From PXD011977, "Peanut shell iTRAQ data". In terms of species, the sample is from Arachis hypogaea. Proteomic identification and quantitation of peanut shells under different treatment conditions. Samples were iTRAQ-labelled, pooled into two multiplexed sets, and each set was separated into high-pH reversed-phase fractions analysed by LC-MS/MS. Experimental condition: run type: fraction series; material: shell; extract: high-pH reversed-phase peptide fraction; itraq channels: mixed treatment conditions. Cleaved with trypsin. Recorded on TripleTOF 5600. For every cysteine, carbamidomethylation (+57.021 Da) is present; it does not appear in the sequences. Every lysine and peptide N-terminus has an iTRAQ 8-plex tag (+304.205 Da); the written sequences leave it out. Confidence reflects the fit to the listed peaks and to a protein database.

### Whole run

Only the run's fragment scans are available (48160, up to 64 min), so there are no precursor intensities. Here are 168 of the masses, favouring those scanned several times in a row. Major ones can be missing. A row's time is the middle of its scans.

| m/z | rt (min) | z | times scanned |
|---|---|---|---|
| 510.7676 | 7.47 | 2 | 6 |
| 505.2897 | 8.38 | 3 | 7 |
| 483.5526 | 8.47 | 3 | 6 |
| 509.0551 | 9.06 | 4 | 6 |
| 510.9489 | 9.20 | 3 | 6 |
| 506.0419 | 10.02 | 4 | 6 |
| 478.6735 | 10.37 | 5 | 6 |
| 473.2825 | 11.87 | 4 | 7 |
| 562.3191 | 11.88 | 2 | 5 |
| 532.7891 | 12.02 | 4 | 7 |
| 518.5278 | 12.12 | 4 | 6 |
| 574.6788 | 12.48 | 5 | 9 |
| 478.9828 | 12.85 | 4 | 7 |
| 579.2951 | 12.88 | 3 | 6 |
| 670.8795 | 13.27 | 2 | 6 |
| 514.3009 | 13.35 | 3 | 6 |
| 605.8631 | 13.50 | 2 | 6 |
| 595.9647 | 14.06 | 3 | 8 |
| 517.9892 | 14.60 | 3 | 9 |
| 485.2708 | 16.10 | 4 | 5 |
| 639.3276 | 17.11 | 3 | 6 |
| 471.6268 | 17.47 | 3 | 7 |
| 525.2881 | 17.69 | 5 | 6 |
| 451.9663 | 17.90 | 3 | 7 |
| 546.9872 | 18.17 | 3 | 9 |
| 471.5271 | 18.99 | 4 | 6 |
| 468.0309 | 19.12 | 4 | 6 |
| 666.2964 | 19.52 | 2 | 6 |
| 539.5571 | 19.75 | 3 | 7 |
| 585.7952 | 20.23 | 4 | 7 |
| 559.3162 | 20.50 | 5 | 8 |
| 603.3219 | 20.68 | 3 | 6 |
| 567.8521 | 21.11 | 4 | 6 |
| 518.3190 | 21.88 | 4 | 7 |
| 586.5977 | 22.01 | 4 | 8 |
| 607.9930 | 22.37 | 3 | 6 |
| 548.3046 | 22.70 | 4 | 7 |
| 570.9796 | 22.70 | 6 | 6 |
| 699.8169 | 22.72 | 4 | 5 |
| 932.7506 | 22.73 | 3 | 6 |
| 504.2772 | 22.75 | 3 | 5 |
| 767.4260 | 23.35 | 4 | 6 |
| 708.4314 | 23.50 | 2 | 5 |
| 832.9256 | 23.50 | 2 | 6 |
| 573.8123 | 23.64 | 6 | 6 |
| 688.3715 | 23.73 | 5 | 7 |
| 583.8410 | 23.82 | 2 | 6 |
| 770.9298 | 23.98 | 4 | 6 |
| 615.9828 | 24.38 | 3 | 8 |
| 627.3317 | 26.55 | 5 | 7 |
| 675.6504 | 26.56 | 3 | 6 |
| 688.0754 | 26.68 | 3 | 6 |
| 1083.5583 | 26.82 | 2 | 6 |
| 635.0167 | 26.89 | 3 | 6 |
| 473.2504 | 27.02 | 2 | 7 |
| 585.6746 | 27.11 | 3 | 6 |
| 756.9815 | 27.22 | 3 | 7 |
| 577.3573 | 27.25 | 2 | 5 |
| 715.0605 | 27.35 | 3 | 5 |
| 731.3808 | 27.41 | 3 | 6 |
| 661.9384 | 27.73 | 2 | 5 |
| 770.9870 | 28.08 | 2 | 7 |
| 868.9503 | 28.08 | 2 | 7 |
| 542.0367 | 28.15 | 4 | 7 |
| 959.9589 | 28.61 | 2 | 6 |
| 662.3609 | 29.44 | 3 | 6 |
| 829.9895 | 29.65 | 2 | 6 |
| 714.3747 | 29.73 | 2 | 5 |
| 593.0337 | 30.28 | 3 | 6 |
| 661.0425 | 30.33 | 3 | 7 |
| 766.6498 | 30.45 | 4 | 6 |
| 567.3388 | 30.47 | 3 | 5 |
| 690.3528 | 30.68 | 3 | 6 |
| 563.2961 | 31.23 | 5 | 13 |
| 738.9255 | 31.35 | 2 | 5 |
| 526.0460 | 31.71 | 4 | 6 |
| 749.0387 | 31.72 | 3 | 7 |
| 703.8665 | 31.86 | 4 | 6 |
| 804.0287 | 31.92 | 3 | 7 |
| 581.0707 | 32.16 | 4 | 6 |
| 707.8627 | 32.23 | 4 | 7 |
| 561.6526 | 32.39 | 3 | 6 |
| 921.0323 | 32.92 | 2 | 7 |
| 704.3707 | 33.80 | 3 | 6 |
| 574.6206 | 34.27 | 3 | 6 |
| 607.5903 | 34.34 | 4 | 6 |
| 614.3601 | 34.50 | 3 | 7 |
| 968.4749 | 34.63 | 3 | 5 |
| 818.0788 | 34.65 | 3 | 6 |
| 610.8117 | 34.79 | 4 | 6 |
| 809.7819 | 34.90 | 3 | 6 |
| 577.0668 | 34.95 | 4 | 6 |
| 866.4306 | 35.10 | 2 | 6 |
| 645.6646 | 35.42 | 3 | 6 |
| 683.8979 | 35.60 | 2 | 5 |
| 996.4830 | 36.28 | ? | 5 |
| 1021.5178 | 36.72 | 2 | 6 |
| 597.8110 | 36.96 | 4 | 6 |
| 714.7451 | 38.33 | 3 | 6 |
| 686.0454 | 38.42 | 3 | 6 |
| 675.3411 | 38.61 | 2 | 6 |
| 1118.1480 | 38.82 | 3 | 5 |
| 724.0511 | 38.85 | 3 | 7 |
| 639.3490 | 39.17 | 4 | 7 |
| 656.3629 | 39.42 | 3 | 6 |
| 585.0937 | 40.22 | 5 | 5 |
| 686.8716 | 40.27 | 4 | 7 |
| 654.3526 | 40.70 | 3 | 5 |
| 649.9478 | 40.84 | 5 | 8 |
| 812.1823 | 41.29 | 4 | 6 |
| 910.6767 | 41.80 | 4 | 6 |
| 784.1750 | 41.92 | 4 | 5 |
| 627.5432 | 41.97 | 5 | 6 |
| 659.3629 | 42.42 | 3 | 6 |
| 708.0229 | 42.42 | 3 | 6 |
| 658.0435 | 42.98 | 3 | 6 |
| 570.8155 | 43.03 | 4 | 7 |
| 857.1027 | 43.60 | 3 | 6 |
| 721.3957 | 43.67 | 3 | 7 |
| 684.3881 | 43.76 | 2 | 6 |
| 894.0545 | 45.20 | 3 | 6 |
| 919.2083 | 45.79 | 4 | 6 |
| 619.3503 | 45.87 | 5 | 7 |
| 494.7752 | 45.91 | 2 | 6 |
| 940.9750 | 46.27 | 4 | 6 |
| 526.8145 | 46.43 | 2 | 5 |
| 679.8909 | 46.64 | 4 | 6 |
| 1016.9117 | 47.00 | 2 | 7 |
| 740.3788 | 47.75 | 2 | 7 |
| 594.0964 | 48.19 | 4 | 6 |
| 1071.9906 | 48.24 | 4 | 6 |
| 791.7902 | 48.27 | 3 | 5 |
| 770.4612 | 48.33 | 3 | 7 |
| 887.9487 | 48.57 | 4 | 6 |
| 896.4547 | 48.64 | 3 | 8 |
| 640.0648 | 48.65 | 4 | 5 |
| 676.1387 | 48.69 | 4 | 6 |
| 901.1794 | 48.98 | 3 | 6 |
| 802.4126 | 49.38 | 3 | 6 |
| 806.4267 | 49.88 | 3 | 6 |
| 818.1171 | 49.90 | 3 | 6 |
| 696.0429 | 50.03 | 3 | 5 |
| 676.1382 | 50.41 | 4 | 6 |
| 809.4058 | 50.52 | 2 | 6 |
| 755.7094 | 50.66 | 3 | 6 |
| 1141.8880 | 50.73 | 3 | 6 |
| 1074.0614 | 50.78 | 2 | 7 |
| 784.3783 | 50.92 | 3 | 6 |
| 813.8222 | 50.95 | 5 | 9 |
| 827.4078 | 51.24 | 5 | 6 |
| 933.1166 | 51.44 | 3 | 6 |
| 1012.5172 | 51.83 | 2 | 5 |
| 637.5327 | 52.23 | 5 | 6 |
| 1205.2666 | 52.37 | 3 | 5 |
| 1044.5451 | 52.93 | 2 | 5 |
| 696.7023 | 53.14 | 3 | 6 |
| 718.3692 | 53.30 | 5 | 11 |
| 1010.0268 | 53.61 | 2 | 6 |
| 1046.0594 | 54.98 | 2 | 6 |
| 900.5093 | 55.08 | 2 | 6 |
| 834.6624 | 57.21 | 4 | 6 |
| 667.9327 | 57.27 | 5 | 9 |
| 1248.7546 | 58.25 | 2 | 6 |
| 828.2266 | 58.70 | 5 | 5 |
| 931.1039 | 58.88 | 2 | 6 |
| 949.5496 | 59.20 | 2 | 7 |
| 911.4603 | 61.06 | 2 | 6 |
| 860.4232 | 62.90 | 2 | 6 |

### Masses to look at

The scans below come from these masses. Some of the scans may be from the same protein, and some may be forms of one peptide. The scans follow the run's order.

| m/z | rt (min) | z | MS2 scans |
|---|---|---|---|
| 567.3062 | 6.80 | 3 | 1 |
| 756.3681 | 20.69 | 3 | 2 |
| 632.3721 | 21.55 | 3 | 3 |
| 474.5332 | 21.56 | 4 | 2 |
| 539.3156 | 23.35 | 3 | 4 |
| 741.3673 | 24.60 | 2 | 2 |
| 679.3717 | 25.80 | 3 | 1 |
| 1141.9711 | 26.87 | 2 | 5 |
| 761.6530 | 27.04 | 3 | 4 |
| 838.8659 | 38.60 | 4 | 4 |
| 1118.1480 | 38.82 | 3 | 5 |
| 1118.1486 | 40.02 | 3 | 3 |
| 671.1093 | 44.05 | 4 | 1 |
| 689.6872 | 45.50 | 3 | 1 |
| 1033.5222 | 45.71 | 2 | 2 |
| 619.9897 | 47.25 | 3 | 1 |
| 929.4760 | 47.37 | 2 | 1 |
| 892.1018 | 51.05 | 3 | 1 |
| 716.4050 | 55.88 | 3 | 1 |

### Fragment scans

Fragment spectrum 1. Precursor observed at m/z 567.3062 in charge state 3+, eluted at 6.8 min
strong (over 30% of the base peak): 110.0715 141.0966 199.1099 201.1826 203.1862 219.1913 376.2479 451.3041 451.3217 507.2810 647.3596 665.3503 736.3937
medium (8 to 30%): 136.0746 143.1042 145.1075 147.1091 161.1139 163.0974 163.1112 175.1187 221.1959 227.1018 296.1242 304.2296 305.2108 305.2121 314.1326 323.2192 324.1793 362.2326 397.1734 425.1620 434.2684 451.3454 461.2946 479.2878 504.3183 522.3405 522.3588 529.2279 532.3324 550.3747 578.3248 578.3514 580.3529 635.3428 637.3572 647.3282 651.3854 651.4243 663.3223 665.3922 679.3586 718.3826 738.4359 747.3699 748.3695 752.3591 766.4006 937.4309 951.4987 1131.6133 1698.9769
Ion assignments: 296.1242 [internal-PES-H2O]; 305.2108 [intact tag]; 314.1326 [internal-PES]; 376.2479 [b1]; 451.3217 [y1]; 479.2878 [a2]; 507.2810 [b2]; 522.3588 [y2]; 578.3248 [b3]; 637.3572 [a4]; 647.3596 [b4-H2O]; 651.3854 [y3]; 665.3503 [b4]; 718.3826 [b5-H2O]; 736.3937 [b5]; 738.4359 [y4]
Peptide: AMASAPESEAK [99%]
From: PABS domain-containing protein (Ahy_A08g038052, A0A445BSI1)

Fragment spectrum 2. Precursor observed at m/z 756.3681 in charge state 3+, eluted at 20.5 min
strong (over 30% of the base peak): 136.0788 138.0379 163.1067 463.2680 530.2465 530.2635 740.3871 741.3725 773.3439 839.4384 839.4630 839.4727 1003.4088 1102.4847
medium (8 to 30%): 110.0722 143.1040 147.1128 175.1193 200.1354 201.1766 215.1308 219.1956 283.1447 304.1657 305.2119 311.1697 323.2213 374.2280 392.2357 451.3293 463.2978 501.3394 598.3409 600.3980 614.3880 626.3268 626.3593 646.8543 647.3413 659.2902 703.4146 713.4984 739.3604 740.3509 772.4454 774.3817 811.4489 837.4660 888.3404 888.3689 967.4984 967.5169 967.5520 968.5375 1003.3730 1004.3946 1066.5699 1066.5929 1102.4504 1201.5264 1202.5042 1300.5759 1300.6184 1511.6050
Ion assignments: 175.1193 [y1]; 304.1657 [y2]; 305.2119 [intact tag]; 530.2635 [y4]; 598.3409 [a3]; 659.2902 [y5]; 740.3871 [b4]; 773.3439 [y6]; 839.4630 [b5]; 888.3689 [y7]; 967.5169 [b6]; 1003.4088 [y8]; 1066.5929 [b7]; 1102.4504 [y9]; 1201.5264 [y10]; 1300.6184 [y11]
Peptide: SAYNVQVVVDDNEPEER [99%]
From: 30S ribosomal protein S21 (Ahy_A06g029754, A0A445CU76)

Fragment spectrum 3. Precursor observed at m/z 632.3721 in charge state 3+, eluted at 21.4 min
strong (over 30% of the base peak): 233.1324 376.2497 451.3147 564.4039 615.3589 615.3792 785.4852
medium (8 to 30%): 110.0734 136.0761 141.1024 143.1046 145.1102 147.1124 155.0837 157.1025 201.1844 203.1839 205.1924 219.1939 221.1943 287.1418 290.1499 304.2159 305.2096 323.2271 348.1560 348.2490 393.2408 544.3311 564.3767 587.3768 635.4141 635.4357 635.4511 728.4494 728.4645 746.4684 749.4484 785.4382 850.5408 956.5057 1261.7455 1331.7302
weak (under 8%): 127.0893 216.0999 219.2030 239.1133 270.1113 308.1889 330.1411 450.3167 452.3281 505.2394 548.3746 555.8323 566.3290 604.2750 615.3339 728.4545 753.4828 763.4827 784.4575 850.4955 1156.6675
Ion assignments: 136.0761 [imm. Y]; 155.0837 [internal-GP]; 216.0999 [internal-SQ]; 348.1560 [internal-PYS]; 348.2490 [a1]; 376.2497 [b1]; 451.3147 [y1]; 544.3311 [b3]; 555.8323 [y7++]; 564.4039 [y2]; 615.3792 [b4]; 635.4357 [y3]; 728.4645 [b5]; 746.4684 [y4-NH3]; 763.4827 [y4]; 785.4852 [b6]; 850.5408 [y5]; 1331.7302 [b11]
Peptide: APAALGPYSQAIK [99%]
From: Perchloric acid soluble translation inhibitor protein (Ahy_A07g031297, B4UWE2)

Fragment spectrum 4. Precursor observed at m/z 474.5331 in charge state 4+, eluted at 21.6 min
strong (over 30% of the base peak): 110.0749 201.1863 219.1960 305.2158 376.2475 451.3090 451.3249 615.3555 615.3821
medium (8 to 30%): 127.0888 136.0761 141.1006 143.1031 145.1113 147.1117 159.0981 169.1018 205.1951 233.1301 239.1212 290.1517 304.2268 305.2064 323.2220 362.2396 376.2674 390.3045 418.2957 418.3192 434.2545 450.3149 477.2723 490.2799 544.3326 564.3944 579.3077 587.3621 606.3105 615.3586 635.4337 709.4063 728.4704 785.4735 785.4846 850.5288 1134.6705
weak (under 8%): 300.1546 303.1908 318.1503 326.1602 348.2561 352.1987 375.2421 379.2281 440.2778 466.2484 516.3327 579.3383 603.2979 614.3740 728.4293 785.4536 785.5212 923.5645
Same neutral mass as scan 3, in a different charge state and at about the same time. The peaks in common include scan 3's b3, b4, b5, b6, y1, y2, y3 and y5.
Ion assignments: 136.0761 [imm. Y]; 348.2561 [a1]; 376.2475 [b1]; 451.3249 [y1]; 544.3326 [b3]; 564.3944 [y2]; 615.3821 [b4]; 635.4337 [y3]; 728.4704 [b5]; 785.4846 [b6]; 850.5288 [y5]
Peptide: APAALGPYSQAIK [99%]
From: Perchloric acid soluble translation inhibitor protein (Ahy_A07g031297, B4UWE2)

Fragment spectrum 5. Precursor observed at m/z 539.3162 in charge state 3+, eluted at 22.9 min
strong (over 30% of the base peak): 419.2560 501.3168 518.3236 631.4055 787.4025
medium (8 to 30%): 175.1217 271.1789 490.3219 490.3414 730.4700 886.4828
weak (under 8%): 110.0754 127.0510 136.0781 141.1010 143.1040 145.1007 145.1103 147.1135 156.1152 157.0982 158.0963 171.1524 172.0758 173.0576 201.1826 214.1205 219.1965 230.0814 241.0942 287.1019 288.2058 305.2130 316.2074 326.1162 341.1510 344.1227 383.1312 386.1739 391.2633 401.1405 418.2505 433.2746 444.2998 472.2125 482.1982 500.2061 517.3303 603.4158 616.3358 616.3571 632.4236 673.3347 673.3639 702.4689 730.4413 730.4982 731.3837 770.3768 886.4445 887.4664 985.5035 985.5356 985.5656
Ion assignments: 157.0982 [internal-VG]; 173.0576 [internal-GD]; 175.1217 [y1]; 214.1205 [internal-VGG]; 271.1789 [y2-NH3]; 288.2058 [y2]; 305.2130 [intact tag]; 391.2633 [a1]; 419.2560 [b1]; 444.2998 [y4]; 490.3219 [a2]; 501.3168 [y5]; 518.3236 [b2]; 603.4158 [a3]; 616.3358 [y6]; 631.4055 [b3]; 673.3639 [y7]; 730.4700 [b4]; 770.3768 [y9-NH3]; 787.4025 [y9]; 886.4828 [y10]; 985.5356 [y11]
Peptide: NVLVVGGGDGGVLR [99%]
From: PABS domain-containing protein (Ahy_A08g038052, A0A445BSI1)

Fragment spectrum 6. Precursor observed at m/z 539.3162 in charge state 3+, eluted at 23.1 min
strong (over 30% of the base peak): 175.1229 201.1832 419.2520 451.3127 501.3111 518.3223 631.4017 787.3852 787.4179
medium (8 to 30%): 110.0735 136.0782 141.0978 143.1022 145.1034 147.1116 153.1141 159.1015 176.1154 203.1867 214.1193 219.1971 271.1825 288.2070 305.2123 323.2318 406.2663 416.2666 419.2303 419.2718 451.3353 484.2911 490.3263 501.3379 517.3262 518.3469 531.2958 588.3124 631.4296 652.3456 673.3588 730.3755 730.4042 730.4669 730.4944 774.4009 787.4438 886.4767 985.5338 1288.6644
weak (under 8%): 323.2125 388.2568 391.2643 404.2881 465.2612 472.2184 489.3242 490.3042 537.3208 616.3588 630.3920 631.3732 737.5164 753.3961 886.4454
The same precursor as scan 5 and at about the same time. The peaks in common include that scan's b3, b4, y2, y5, y7, y9, y10 and y11.
Ion assignments: 214.1193 [internal-VGG]; 288.2070 [y2]; 305.2123 [intact tag]; 391.2643 [a1]; 419.2520 [b1]; 484.2911 [y5-NH3]; 490.3263 [a2]; 501.3111 [y5]; 518.3223 [b2]; 631.4017 [b3]; 673.3588 [y7]; 730.3755 [y8]; 730.4669 [b4]; 787.4179 [y9]; 886.4767 [y10]; 985.5338 [y11]
Peptide: NVLVVGGGDGGVLR [99%]
From: PABS domain-containing protein (Ahy_A08g038052, A0A445BSI1)

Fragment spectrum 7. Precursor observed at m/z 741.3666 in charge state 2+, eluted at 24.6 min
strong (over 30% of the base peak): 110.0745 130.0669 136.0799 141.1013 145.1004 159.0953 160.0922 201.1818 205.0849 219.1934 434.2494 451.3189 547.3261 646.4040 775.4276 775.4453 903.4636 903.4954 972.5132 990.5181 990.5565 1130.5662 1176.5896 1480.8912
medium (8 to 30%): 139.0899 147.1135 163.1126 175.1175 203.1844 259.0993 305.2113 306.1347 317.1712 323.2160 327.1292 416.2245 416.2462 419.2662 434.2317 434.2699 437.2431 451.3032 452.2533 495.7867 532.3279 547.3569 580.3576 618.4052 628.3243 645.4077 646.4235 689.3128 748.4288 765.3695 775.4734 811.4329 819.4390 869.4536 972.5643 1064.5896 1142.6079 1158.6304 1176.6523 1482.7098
Ion assignments: 205.0849 [y2]; 305.2113 [intact tag]; 306.1347 [y3]; 434.2494 [b1]; 547.3261 [b2]; 618.4052 [a3]; 646.4040 [b3]; 775.4453 [b4]; 903.4954 [b5]; 972.5132 [b6-H2O]; 990.5565 [b6]; 1158.6304 [b7-H2O]
Peptide: EIVEQSWTAD [99%]
From: UBC core domain-containing protein (Ahy_B01g056953, A0A445AZW7)

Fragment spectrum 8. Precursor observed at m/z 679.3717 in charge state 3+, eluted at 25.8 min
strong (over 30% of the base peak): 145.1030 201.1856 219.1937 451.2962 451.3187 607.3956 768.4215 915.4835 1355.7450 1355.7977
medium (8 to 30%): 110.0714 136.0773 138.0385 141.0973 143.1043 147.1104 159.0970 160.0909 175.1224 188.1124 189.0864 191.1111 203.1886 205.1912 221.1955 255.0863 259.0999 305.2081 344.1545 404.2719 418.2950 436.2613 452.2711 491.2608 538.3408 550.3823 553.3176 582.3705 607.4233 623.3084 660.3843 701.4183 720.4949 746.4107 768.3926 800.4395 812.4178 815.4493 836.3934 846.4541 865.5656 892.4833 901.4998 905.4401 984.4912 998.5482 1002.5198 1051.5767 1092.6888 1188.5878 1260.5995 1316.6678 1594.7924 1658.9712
Ion assignments: 451.3187 [y1]; 550.3823 [y2]; 720.4949 [y4]; 768.4215 [b4]; 915.4835 [b5]; 1002.5198 [b6]; 1188.5878 [b8]
Peptide: FTSQFSEGQLGVK [99%]
From: phenylalanine--tRNA ligase (Ahy_A04g018428, A0A444ZLT3)

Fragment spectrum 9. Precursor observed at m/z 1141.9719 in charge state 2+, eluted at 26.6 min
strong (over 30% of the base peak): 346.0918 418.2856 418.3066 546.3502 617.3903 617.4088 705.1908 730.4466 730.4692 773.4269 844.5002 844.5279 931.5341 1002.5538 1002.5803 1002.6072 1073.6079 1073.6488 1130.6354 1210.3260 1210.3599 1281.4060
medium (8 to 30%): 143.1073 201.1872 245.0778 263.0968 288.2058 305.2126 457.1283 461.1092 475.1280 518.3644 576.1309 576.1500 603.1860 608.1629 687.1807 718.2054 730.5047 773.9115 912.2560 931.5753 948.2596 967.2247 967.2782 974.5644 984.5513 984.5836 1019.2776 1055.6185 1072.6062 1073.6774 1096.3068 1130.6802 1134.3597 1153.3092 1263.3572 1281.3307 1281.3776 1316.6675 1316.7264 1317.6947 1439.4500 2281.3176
Ion assignments: 245.0778 [y2-H2O]; 305.2126 [intact tag]; 418.2856 [b1]; 461.1092 [internal-DDDD]; 475.1280 [y4-H2O]; 518.3644 [a2]; 546.3502 [b2]; 608.1629 [y5]; 617.3903 [b3]; 705.1908 [y6-H2O]; 730.4692 [b4]; 844.5279 [b5]; 931.5341 [b6]; 967.2782 [y8]; 984.5836 [b7-H2O]; 1002.5803 [b7]; 1055.6185 [b8-H2O]; 1073.6079 [b8]; 1096.3068 [y9]; 1130.6354 [b9]; 1153.3092 [y10]; 1210.3599 [y11]; 1263.3572 [y12-H2O]; 1281.3776 [y12]; 1316.7264 [b11]; 1439.4500 [y14]
Peptide: LQALNSAAGGEDEDDDDDE [99%]
From: Large ribosomal subunit protein uL18 C-terminal eukaryotes domain-containing protein (Ahy_A09g046215, A0A445BP56)

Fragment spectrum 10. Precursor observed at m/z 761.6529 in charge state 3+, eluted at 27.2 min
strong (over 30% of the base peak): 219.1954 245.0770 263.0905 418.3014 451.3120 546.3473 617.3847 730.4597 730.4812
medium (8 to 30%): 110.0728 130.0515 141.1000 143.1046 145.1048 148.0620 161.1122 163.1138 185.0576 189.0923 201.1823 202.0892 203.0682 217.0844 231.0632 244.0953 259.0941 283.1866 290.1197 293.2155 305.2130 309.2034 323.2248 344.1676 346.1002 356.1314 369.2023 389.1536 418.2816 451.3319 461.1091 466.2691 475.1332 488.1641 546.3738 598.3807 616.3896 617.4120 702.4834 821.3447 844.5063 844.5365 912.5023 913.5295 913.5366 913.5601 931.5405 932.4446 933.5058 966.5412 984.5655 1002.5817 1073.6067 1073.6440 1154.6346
Same neutral mass as scan 9, in a different charge state. The peaks in common include that scan's b2, b3, b4, b6 and b7.
Ion assignments: 130.0515 [y1-H2O]; 148.0620 [y1]; 245.0770 [y2-H2O]; 263.0905 [y2]; 305.2130 [intact tag]; 418.3014 [b1]; 475.1332 [y4-H2O]; 546.3473 [b2]; 617.3847 [b3]; 702.4834 [a4]; 730.4812 [b4]; 844.5063 [b5]; 913.5366 [b6-H2O]; 931.5405 [b6]; 984.5655 [b7-H2O]; 1002.5817 [b7]; 1073.6440 [b8]
Peptide: LQALNSAAGGEDEDDDDDE [99%]
From: Large ribosomal subunit protein uL18 C-terminal eukaryotes domain-containing protein (Ahy_A09g046215, A0A445BP56)

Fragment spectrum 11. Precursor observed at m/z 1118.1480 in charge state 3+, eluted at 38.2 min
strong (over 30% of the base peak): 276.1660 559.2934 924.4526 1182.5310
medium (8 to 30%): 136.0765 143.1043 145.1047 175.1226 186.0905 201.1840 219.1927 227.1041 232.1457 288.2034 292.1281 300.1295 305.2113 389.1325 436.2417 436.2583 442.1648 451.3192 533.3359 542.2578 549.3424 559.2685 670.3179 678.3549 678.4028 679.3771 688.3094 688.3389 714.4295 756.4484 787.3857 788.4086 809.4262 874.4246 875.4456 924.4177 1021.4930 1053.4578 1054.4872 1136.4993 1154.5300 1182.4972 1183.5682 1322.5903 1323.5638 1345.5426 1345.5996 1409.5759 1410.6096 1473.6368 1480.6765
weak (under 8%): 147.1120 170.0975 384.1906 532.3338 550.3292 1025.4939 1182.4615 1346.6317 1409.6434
Ion assignments: 136.0765 [imm. Y]; 227.1041 [internal-EP]; 276.1660 [y2]; 292.1281 [internal-YQ]; 300.1295 [internal-QGN]; 305.2113 [intact tag]; 389.1325 [internal-SGED]; 436.2583 [b1]; 542.2578 [y5-NH3]; 549.3424 [b2]; 559.2934 [y5]; 670.3179 [y6-H2O]; 688.3389 [y6]; 787.3857 [y7]; 809.4262 [b4]; 874.4246 [y8]; 924.4526 [b5]; 1021.4930 [y9]; 1136.4993 [y10]; 1182.5310 [b7]; 1322.5903 [y12]; 1345.5996 [b8]; 1409.6434 [y13]; 1473.6368 [b9]; 1480.6765 [y14]
Peptide: MLEMDEEYQGNVEASGEDFSVEPADTR [99%]
From: Large ribosomal subunit protein uL18 C-terminal eukaryotes domain-containing protein (Ahy_A09g046215, A0A445BP56)

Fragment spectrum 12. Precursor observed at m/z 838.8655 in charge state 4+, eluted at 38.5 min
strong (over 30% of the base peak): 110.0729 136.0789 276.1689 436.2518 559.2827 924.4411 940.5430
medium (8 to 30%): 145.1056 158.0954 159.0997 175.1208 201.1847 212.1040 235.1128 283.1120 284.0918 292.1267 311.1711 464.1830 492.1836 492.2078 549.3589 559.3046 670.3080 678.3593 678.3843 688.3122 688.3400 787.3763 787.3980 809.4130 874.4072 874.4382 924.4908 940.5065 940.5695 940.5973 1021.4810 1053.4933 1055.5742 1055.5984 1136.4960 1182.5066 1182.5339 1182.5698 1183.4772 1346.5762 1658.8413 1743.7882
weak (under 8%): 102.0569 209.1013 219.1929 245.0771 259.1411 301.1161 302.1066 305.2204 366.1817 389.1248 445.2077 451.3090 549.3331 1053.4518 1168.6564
The same neutral mass as scan 11, in a different charge state and at about the same time. Recurring here: that scan's b4, b5, b7, y2, y5, y7, y8 and y9.
Ion assignments: 158.0954 [y1-NH3]; 175.1208 [y1]; 259.1411 [y2-NH3]; 276.1689 [y2]; 436.2518 [b1]; 445.2077 [y4-NH3]; 549.3331 [b2]; 559.2827 [y5]; 670.3080 [y6-H2O]; 678.3843 [b3]; 787.3980 [y7]; 809.4130 [b4]; 874.4382 [y8]; 924.4411 [b5]; 1021.4810 [y9]; 1053.4933 [b6]; 1182.5339 [b7]; 1743.7882 [b12]
Peptide: MLEMDEEYQGNVEASGEDFSVEPADTR [99%]
From: Large ribosomal subunit protein uL18 C-terminal eukaryotes domain-containing protein (Ahy_A09g046215, A0A445BP56)

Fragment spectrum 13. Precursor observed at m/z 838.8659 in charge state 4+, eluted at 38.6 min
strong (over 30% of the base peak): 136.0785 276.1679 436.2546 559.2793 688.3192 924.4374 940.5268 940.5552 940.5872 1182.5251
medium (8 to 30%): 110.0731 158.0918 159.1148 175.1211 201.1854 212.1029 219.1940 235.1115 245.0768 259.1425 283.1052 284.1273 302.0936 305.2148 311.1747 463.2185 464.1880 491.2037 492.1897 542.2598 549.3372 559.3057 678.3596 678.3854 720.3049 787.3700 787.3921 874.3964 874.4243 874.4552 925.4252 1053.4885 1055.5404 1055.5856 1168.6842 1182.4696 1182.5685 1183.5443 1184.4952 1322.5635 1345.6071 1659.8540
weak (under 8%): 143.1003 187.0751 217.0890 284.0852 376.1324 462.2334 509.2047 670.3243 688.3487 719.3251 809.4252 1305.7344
The same precursor as scan 12 and at about the same time. The peaks in common include that scan's b5, b6, b7, y1, y2, y5, y7 and y8.
Ion assignments: 136.0785 [imm. Y]; 158.0918 [y1-NH3]; 175.1211 [y1]; 245.0768 [internal-DE]; 259.1425 [y2-NH3]; 276.1679 [y2]; 305.2148 [intact tag]; 436.2546 [b1]; 462.2334 [y4]; 463.2185 [internal-FSVE]; 542.2598 [y5-NH3]; 549.3372 [b2]; 559.2793 [y5]; 670.3243 [y6-H2O]; 678.3854 [b3]; 688.3192 [y6]; 787.3921 [y7]; 809.4252 [b4]; 874.4243 [y8]; 924.4374 [b5]; 1053.4885 [b6]; 1182.5251 [b7]; 1322.5635 [y12]; 1345.6071 [b8]
Peptide: MLEMDEEYQGNVEASGEDFSVEPADTR [99%]
From: Large ribosomal subunit protein uL18 C-terminal eukaryotes domain-containing protein (Ahy_A09g046215, A0A445BP56)

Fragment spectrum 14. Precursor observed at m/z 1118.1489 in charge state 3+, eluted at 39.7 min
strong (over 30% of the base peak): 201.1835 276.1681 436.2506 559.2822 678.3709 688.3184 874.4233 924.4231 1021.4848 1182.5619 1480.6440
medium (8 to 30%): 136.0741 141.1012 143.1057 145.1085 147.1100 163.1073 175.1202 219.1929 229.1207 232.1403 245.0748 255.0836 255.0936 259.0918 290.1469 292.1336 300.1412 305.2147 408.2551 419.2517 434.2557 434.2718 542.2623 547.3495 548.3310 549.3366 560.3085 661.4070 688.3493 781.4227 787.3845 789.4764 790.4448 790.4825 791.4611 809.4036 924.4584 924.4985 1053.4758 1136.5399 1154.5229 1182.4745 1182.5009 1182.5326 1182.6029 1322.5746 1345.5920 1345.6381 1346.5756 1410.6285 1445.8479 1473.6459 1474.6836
Same precursor as scan 11. Shared peaks include that scan's b9, y2, y5, y7, y8, y9, y12 and y14.
Ion assignments: 136.0741 [imm. Y]; 175.1202 [y1]; 245.0748 [internal-DE]; 259.0918 [internal-EE]; 276.1681 [y2]; 408.2551 [a1]; 436.2506 [b1]; 542.2623 [y5-NH3]; 549.3366 [b2]; 559.2822 [y5]; 678.3709 [b3]; 688.3184 [y6]; 787.3845 [y7]; 874.4233 [y8]; 924.4584 [b5]; 1021.4848 [y9]; 1053.4758 [b6]; 1136.5399 [y10]; 1182.5326 [b7]; 1322.5746 [y12]; 1345.5920 [b8]; 1473.6459 [b9]; 1480.6440 [y14]
Peptide: MLEMDEEYQGNVEASGEDFSVEPADTR [99%]
From: Large ribosomal subunit protein uL18 C-terminal eukaryotes domain-containing protein (Ahy_A09g046215, A0A445BP56)

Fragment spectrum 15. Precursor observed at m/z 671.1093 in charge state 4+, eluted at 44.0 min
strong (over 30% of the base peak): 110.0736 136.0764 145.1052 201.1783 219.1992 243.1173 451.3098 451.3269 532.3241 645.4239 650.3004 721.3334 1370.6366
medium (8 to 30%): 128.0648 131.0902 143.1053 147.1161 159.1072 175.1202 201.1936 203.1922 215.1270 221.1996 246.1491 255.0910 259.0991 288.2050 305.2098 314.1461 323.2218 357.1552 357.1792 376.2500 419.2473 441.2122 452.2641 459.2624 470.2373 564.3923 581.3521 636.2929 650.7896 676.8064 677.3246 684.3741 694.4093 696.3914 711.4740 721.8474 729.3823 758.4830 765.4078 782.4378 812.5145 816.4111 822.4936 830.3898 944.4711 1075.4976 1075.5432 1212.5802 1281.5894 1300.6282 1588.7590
Ion assignments: 110.0736 [imm. H]; 136.0764 [imm. Y]; 305.2098 [intact tag]; 451.3098 [y1]; 564.3923 [y2]; 650.3004 [b8++]; 676.8064 [b9-H2O++]; 677.3246 [b9-NH3++]; 711.4740 [y3]; 721.3334 [b10++]; 729.3823 [b3]; 812.5145 [y4]; 816.4111 [b4]; 830.3898 [b12++]; 944.4711 [b5]; 1075.4976 [b6]; 1212.5802 [b7]; 1281.5894 [b8-H2O]; 1370.6366 [b9]; 1588.7590 [b11]
Peptide: FYNSQMHSAAFALPTFLK [99%]
From: PABS domain-containing protein (Ahy_A08g038052, A0A445BSI1)

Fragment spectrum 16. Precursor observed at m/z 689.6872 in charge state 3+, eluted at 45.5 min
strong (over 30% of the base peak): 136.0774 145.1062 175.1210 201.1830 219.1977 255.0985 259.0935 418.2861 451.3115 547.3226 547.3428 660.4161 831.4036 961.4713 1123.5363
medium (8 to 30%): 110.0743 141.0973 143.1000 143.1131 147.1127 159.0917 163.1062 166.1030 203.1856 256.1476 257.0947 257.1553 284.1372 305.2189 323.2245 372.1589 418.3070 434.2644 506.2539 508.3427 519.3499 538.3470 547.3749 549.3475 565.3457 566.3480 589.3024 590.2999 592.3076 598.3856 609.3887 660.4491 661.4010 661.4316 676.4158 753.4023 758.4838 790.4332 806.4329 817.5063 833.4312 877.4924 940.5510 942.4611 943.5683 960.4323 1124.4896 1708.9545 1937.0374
Ion assignments: 136.0774 [imm. Y]; 159.0917 [imm. W]; 175.1210 [y1]; 418.3070 [b1]; 519.3499 [a2]; 547.3428 [b2]; 589.3024 [y4]; 660.4161 [b3]; 831.4036 [y6]; 942.4611 [y7-H2O]; 943.5683 [b5]; 1123.5363 [y8]
Peptide: LEIPWYENQEWVR selected as M+1 [99%]
From: MORN repeat-containing protein (Ahy_A08g039442, A0A445BWB3)

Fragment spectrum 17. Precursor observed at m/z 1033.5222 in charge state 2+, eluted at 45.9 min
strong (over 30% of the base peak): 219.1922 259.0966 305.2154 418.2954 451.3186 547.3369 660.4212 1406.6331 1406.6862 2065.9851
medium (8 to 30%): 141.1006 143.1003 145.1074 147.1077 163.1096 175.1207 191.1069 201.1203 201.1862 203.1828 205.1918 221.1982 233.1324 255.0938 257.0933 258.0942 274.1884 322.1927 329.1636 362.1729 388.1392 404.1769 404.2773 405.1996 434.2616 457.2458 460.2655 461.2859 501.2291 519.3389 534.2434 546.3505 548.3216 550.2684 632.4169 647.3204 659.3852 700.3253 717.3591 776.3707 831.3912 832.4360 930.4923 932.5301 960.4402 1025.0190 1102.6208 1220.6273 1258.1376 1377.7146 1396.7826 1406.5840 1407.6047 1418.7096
Ion assignments: 175.1207 [y1]; 274.1884 [y2]; 418.2954 [b1]; 460.2655 [y3]; 519.3389 [a2]; 547.3369 [b2]; 632.4169 [a3]; 660.4212 [b3]; 717.3591 [y5]; 960.4402 [y7]; 1025.0190 [prec-NH3++]; 1406.6331 [y10]
Peptide: LEIPWYENQEWVR [99%]
From: MORN repeat-containing protein (Ahy_A08g039442, A0A445BWB3)

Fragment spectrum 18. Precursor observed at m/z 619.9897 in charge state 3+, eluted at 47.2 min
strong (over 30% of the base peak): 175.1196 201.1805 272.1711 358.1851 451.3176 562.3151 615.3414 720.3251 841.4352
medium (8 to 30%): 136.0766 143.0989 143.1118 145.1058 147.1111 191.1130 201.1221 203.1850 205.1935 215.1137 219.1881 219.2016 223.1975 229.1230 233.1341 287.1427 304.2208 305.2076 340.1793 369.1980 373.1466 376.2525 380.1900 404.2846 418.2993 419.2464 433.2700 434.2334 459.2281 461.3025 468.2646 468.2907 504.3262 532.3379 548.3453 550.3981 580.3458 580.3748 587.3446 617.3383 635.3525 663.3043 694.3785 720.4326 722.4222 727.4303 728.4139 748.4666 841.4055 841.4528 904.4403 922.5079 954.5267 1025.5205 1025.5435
Ion assignments: 136.0766 [imm. Y]; 175.1196 [y1]; 272.1711 [y2]; 468.2646 [b1]; 587.3446 [a2]; 615.3414 [b2]; 663.3043 [y5]; 694.3785 [b3-H2O]; 720.3251 [y6]; 841.4352 [b4]; 904.4403 [y8]; 954.5267 [b5]; 1025.5435 [b6]
Peptide: YFPELAIGFEDPR [99%]
From: PABS domain-containing protein (Ahy_A08g038052, A0A445BSI1)

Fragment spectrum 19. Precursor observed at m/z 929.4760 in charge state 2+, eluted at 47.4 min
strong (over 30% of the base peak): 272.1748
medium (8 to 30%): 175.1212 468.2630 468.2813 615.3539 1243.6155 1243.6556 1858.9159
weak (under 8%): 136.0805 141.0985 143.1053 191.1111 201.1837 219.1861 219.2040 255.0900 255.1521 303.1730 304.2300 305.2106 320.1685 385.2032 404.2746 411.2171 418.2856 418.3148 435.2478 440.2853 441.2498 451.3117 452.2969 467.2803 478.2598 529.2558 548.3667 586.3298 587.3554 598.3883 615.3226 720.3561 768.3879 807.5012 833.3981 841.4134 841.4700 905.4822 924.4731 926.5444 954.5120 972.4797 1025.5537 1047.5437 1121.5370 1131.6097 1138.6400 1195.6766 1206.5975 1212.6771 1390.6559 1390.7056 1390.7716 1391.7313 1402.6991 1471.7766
The same neutral mass as scan 18, in a different charge state and at about the same time. Shared peaks include that scan's b2, b5, b6, y1 and y2.
Ion assignments: 175.1212 [y1]; 272.1748 [y2]; 440.2853 [a1]; 468.2813 [b1]; 587.3554 [a2]; 615.3539 [b2]; 954.5120 [b5]; 1025.5537 [b6]; 1138.6400 [b7]; 1195.6766 [b8]; 1243.6155 [y11]; 1390.7056 [y12]; 1471.7766 [b10]
Peptide: YFPELAIGFEDPR [99%]
From: PABS domain-containing protein (Ahy_A08g038052, A0A445BSI1)

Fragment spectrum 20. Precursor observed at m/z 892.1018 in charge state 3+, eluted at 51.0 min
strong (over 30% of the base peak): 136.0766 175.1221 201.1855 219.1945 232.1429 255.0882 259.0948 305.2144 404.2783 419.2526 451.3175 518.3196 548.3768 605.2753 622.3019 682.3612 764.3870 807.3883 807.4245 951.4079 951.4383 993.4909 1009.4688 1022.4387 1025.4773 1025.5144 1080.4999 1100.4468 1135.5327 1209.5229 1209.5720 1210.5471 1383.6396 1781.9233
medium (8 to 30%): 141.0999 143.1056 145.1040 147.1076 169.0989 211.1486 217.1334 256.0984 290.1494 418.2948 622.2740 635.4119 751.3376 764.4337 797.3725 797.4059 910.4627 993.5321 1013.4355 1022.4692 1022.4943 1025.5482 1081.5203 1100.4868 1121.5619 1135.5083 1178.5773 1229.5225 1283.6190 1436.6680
Ion assignments: 136.0766 [imm. Y]; 175.1221 [y1]; 305.2144 [intact tag]; 404.2783 [b1]; 622.2740 [y5-NH3]; 682.3612 [b3]; 797.4059 [b4]; 807.3883 [y7]; 993.4909 [y9]; 1025.5144 [b6]; 1121.5619 [y10]; 1178.5773 [y11]
Peptide: VYDDIDPFGGLGQSVPAFTSER [90%]
From: J domain-containing protein (Ahy_A03g012202, A0A445DSV9)

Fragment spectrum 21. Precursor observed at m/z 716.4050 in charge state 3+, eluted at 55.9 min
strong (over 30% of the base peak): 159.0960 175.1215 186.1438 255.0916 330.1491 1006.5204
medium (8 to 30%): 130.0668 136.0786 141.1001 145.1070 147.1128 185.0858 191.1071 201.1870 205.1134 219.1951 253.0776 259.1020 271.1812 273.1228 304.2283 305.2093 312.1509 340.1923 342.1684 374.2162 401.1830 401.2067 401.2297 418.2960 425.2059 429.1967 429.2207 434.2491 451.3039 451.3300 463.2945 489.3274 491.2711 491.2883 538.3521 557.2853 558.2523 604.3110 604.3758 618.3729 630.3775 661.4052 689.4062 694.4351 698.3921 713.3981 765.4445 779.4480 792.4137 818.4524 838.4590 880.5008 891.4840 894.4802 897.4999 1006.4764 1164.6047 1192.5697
Ion assignments: 305.2093 [intact tag]; 418.2960 [b1]; 489.3274 [b2]; 538.3521 [y2]; 618.3729 [b3]; 694.4351 [y4]; 765.4445 [b4]; 880.5008 [y6]; 894.4802 [b5]
Peptide: IAEFEIIFGEGVSK [90%]
From: RecA family profile 2 domain-containing protein (Ahy_A03g014697, A0A445DYC5)

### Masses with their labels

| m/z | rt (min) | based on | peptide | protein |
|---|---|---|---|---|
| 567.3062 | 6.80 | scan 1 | AMASAPESEAK | PABS domain-containing protein (A0A445BSI1) |
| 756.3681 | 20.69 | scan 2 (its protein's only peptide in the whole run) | SAYNVQVVVDDNEPEER | 30S ribosomal protein S21 (A0A445CU76) (rests on one peptide) |
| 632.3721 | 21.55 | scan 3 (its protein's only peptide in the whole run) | APAALGPYSQAIK | Perchloric acid soluble translation inhibitor protein (B4UWE2) (rests on one peptide) |
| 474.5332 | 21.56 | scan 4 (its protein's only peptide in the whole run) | APAALGPYSQAIK | Perchloric acid soluble translation inhibitor protein (B4UWE2) (rests on one peptide) |
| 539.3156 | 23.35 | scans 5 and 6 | NVLVVGGGDGGVLR | PABS domain-containing protein (A0A445BSI1) |
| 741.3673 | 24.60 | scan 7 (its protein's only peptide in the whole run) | EIVEQSWTAD | UBC core domain-containing protein (A0A445AZW7) (rests on one peptide) |
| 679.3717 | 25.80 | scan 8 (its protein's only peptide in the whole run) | FTSQFSEGQLGVK | phenylalanine--tRNA ligase (A0A444ZLT3) (rests on one peptide) |
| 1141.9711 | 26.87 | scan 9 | LQALNSAAGGEDEDDDDDE | Large ribosomal subunit protein uL18 C-terminal eukaryotes domain-containing protein (A0A445BP56) |
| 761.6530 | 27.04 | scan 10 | LQALNSAAGGEDEDDDDDE | Large ribosomal subunit protein uL18 C-terminal eukaryotes domain-containing protein (A0A445BP56) |
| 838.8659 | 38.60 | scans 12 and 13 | MLEMDEEYQGNVEASGEDFSVEPADTR | Large ribosomal subunit protein uL18 C-terminal eukaryotes domain-containing protein (A0A445BP56) |
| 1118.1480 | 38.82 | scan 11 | MLEMDEEYQGNVEASGEDFSVEPADTR | Large ribosomal subunit protein uL18 C-terminal eukaryotes domain-containing protein (A0A445BP56) |
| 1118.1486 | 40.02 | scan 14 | MLEMDEEYQGNVEASGEDFSVEPADTR | Large ribosomal subunit protein uL18 C-terminal eukaryotes domain-containing protein (A0A445BP56) |
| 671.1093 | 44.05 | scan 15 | FYNSQMHSAAFALPTFLK | PABS domain-containing protein (A0A445BSI1) |
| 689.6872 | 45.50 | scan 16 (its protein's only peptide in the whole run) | LEIPWYENQEWVR selected as M+1 | MORN repeat-containing protein (A0A445BWB3) (rests on one peptide) |
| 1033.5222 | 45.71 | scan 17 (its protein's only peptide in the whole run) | LEIPWYENQEWVR | MORN repeat-containing protein (A0A445BWB3) (rests on one peptide) |
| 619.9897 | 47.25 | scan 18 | YFPELAIGFEDPR | PABS domain-containing protein (A0A445BSI1) |
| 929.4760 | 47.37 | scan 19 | YFPELAIGFEDPR | PABS domain-containing protein (A0A445BSI1) |
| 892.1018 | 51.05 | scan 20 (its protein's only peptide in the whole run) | VYDDIDPFGGLGQSVPAFTSER | J domain-containing protein (A0A445DSV9) (rests on one peptide) |
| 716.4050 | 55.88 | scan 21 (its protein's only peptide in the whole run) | IAEFEIIFGEGVSK | RecA family profile 2 domain-containing protein (A0A445DYC5) (rests on one peptide) |

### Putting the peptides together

- Scans 1, 5, 6, 15, 18 and 19: 4 peptides of PABS domain-containing protein (Ahy_A08g038052, A0A445BSI1). These scans cover residues 36-46, 145-158, 185-197 and 333-350 of its 362 residues.
- Scans 9, 10, 11, 12, 13 and 14: 2 peptides of Large ribosomal subunit protein uL18 C-terminal eukaryotes domain-containing protein (Ahy_A09g046215, A0A445BP56). These scans cover residues 118-144 and 290-308 of its 308 residues.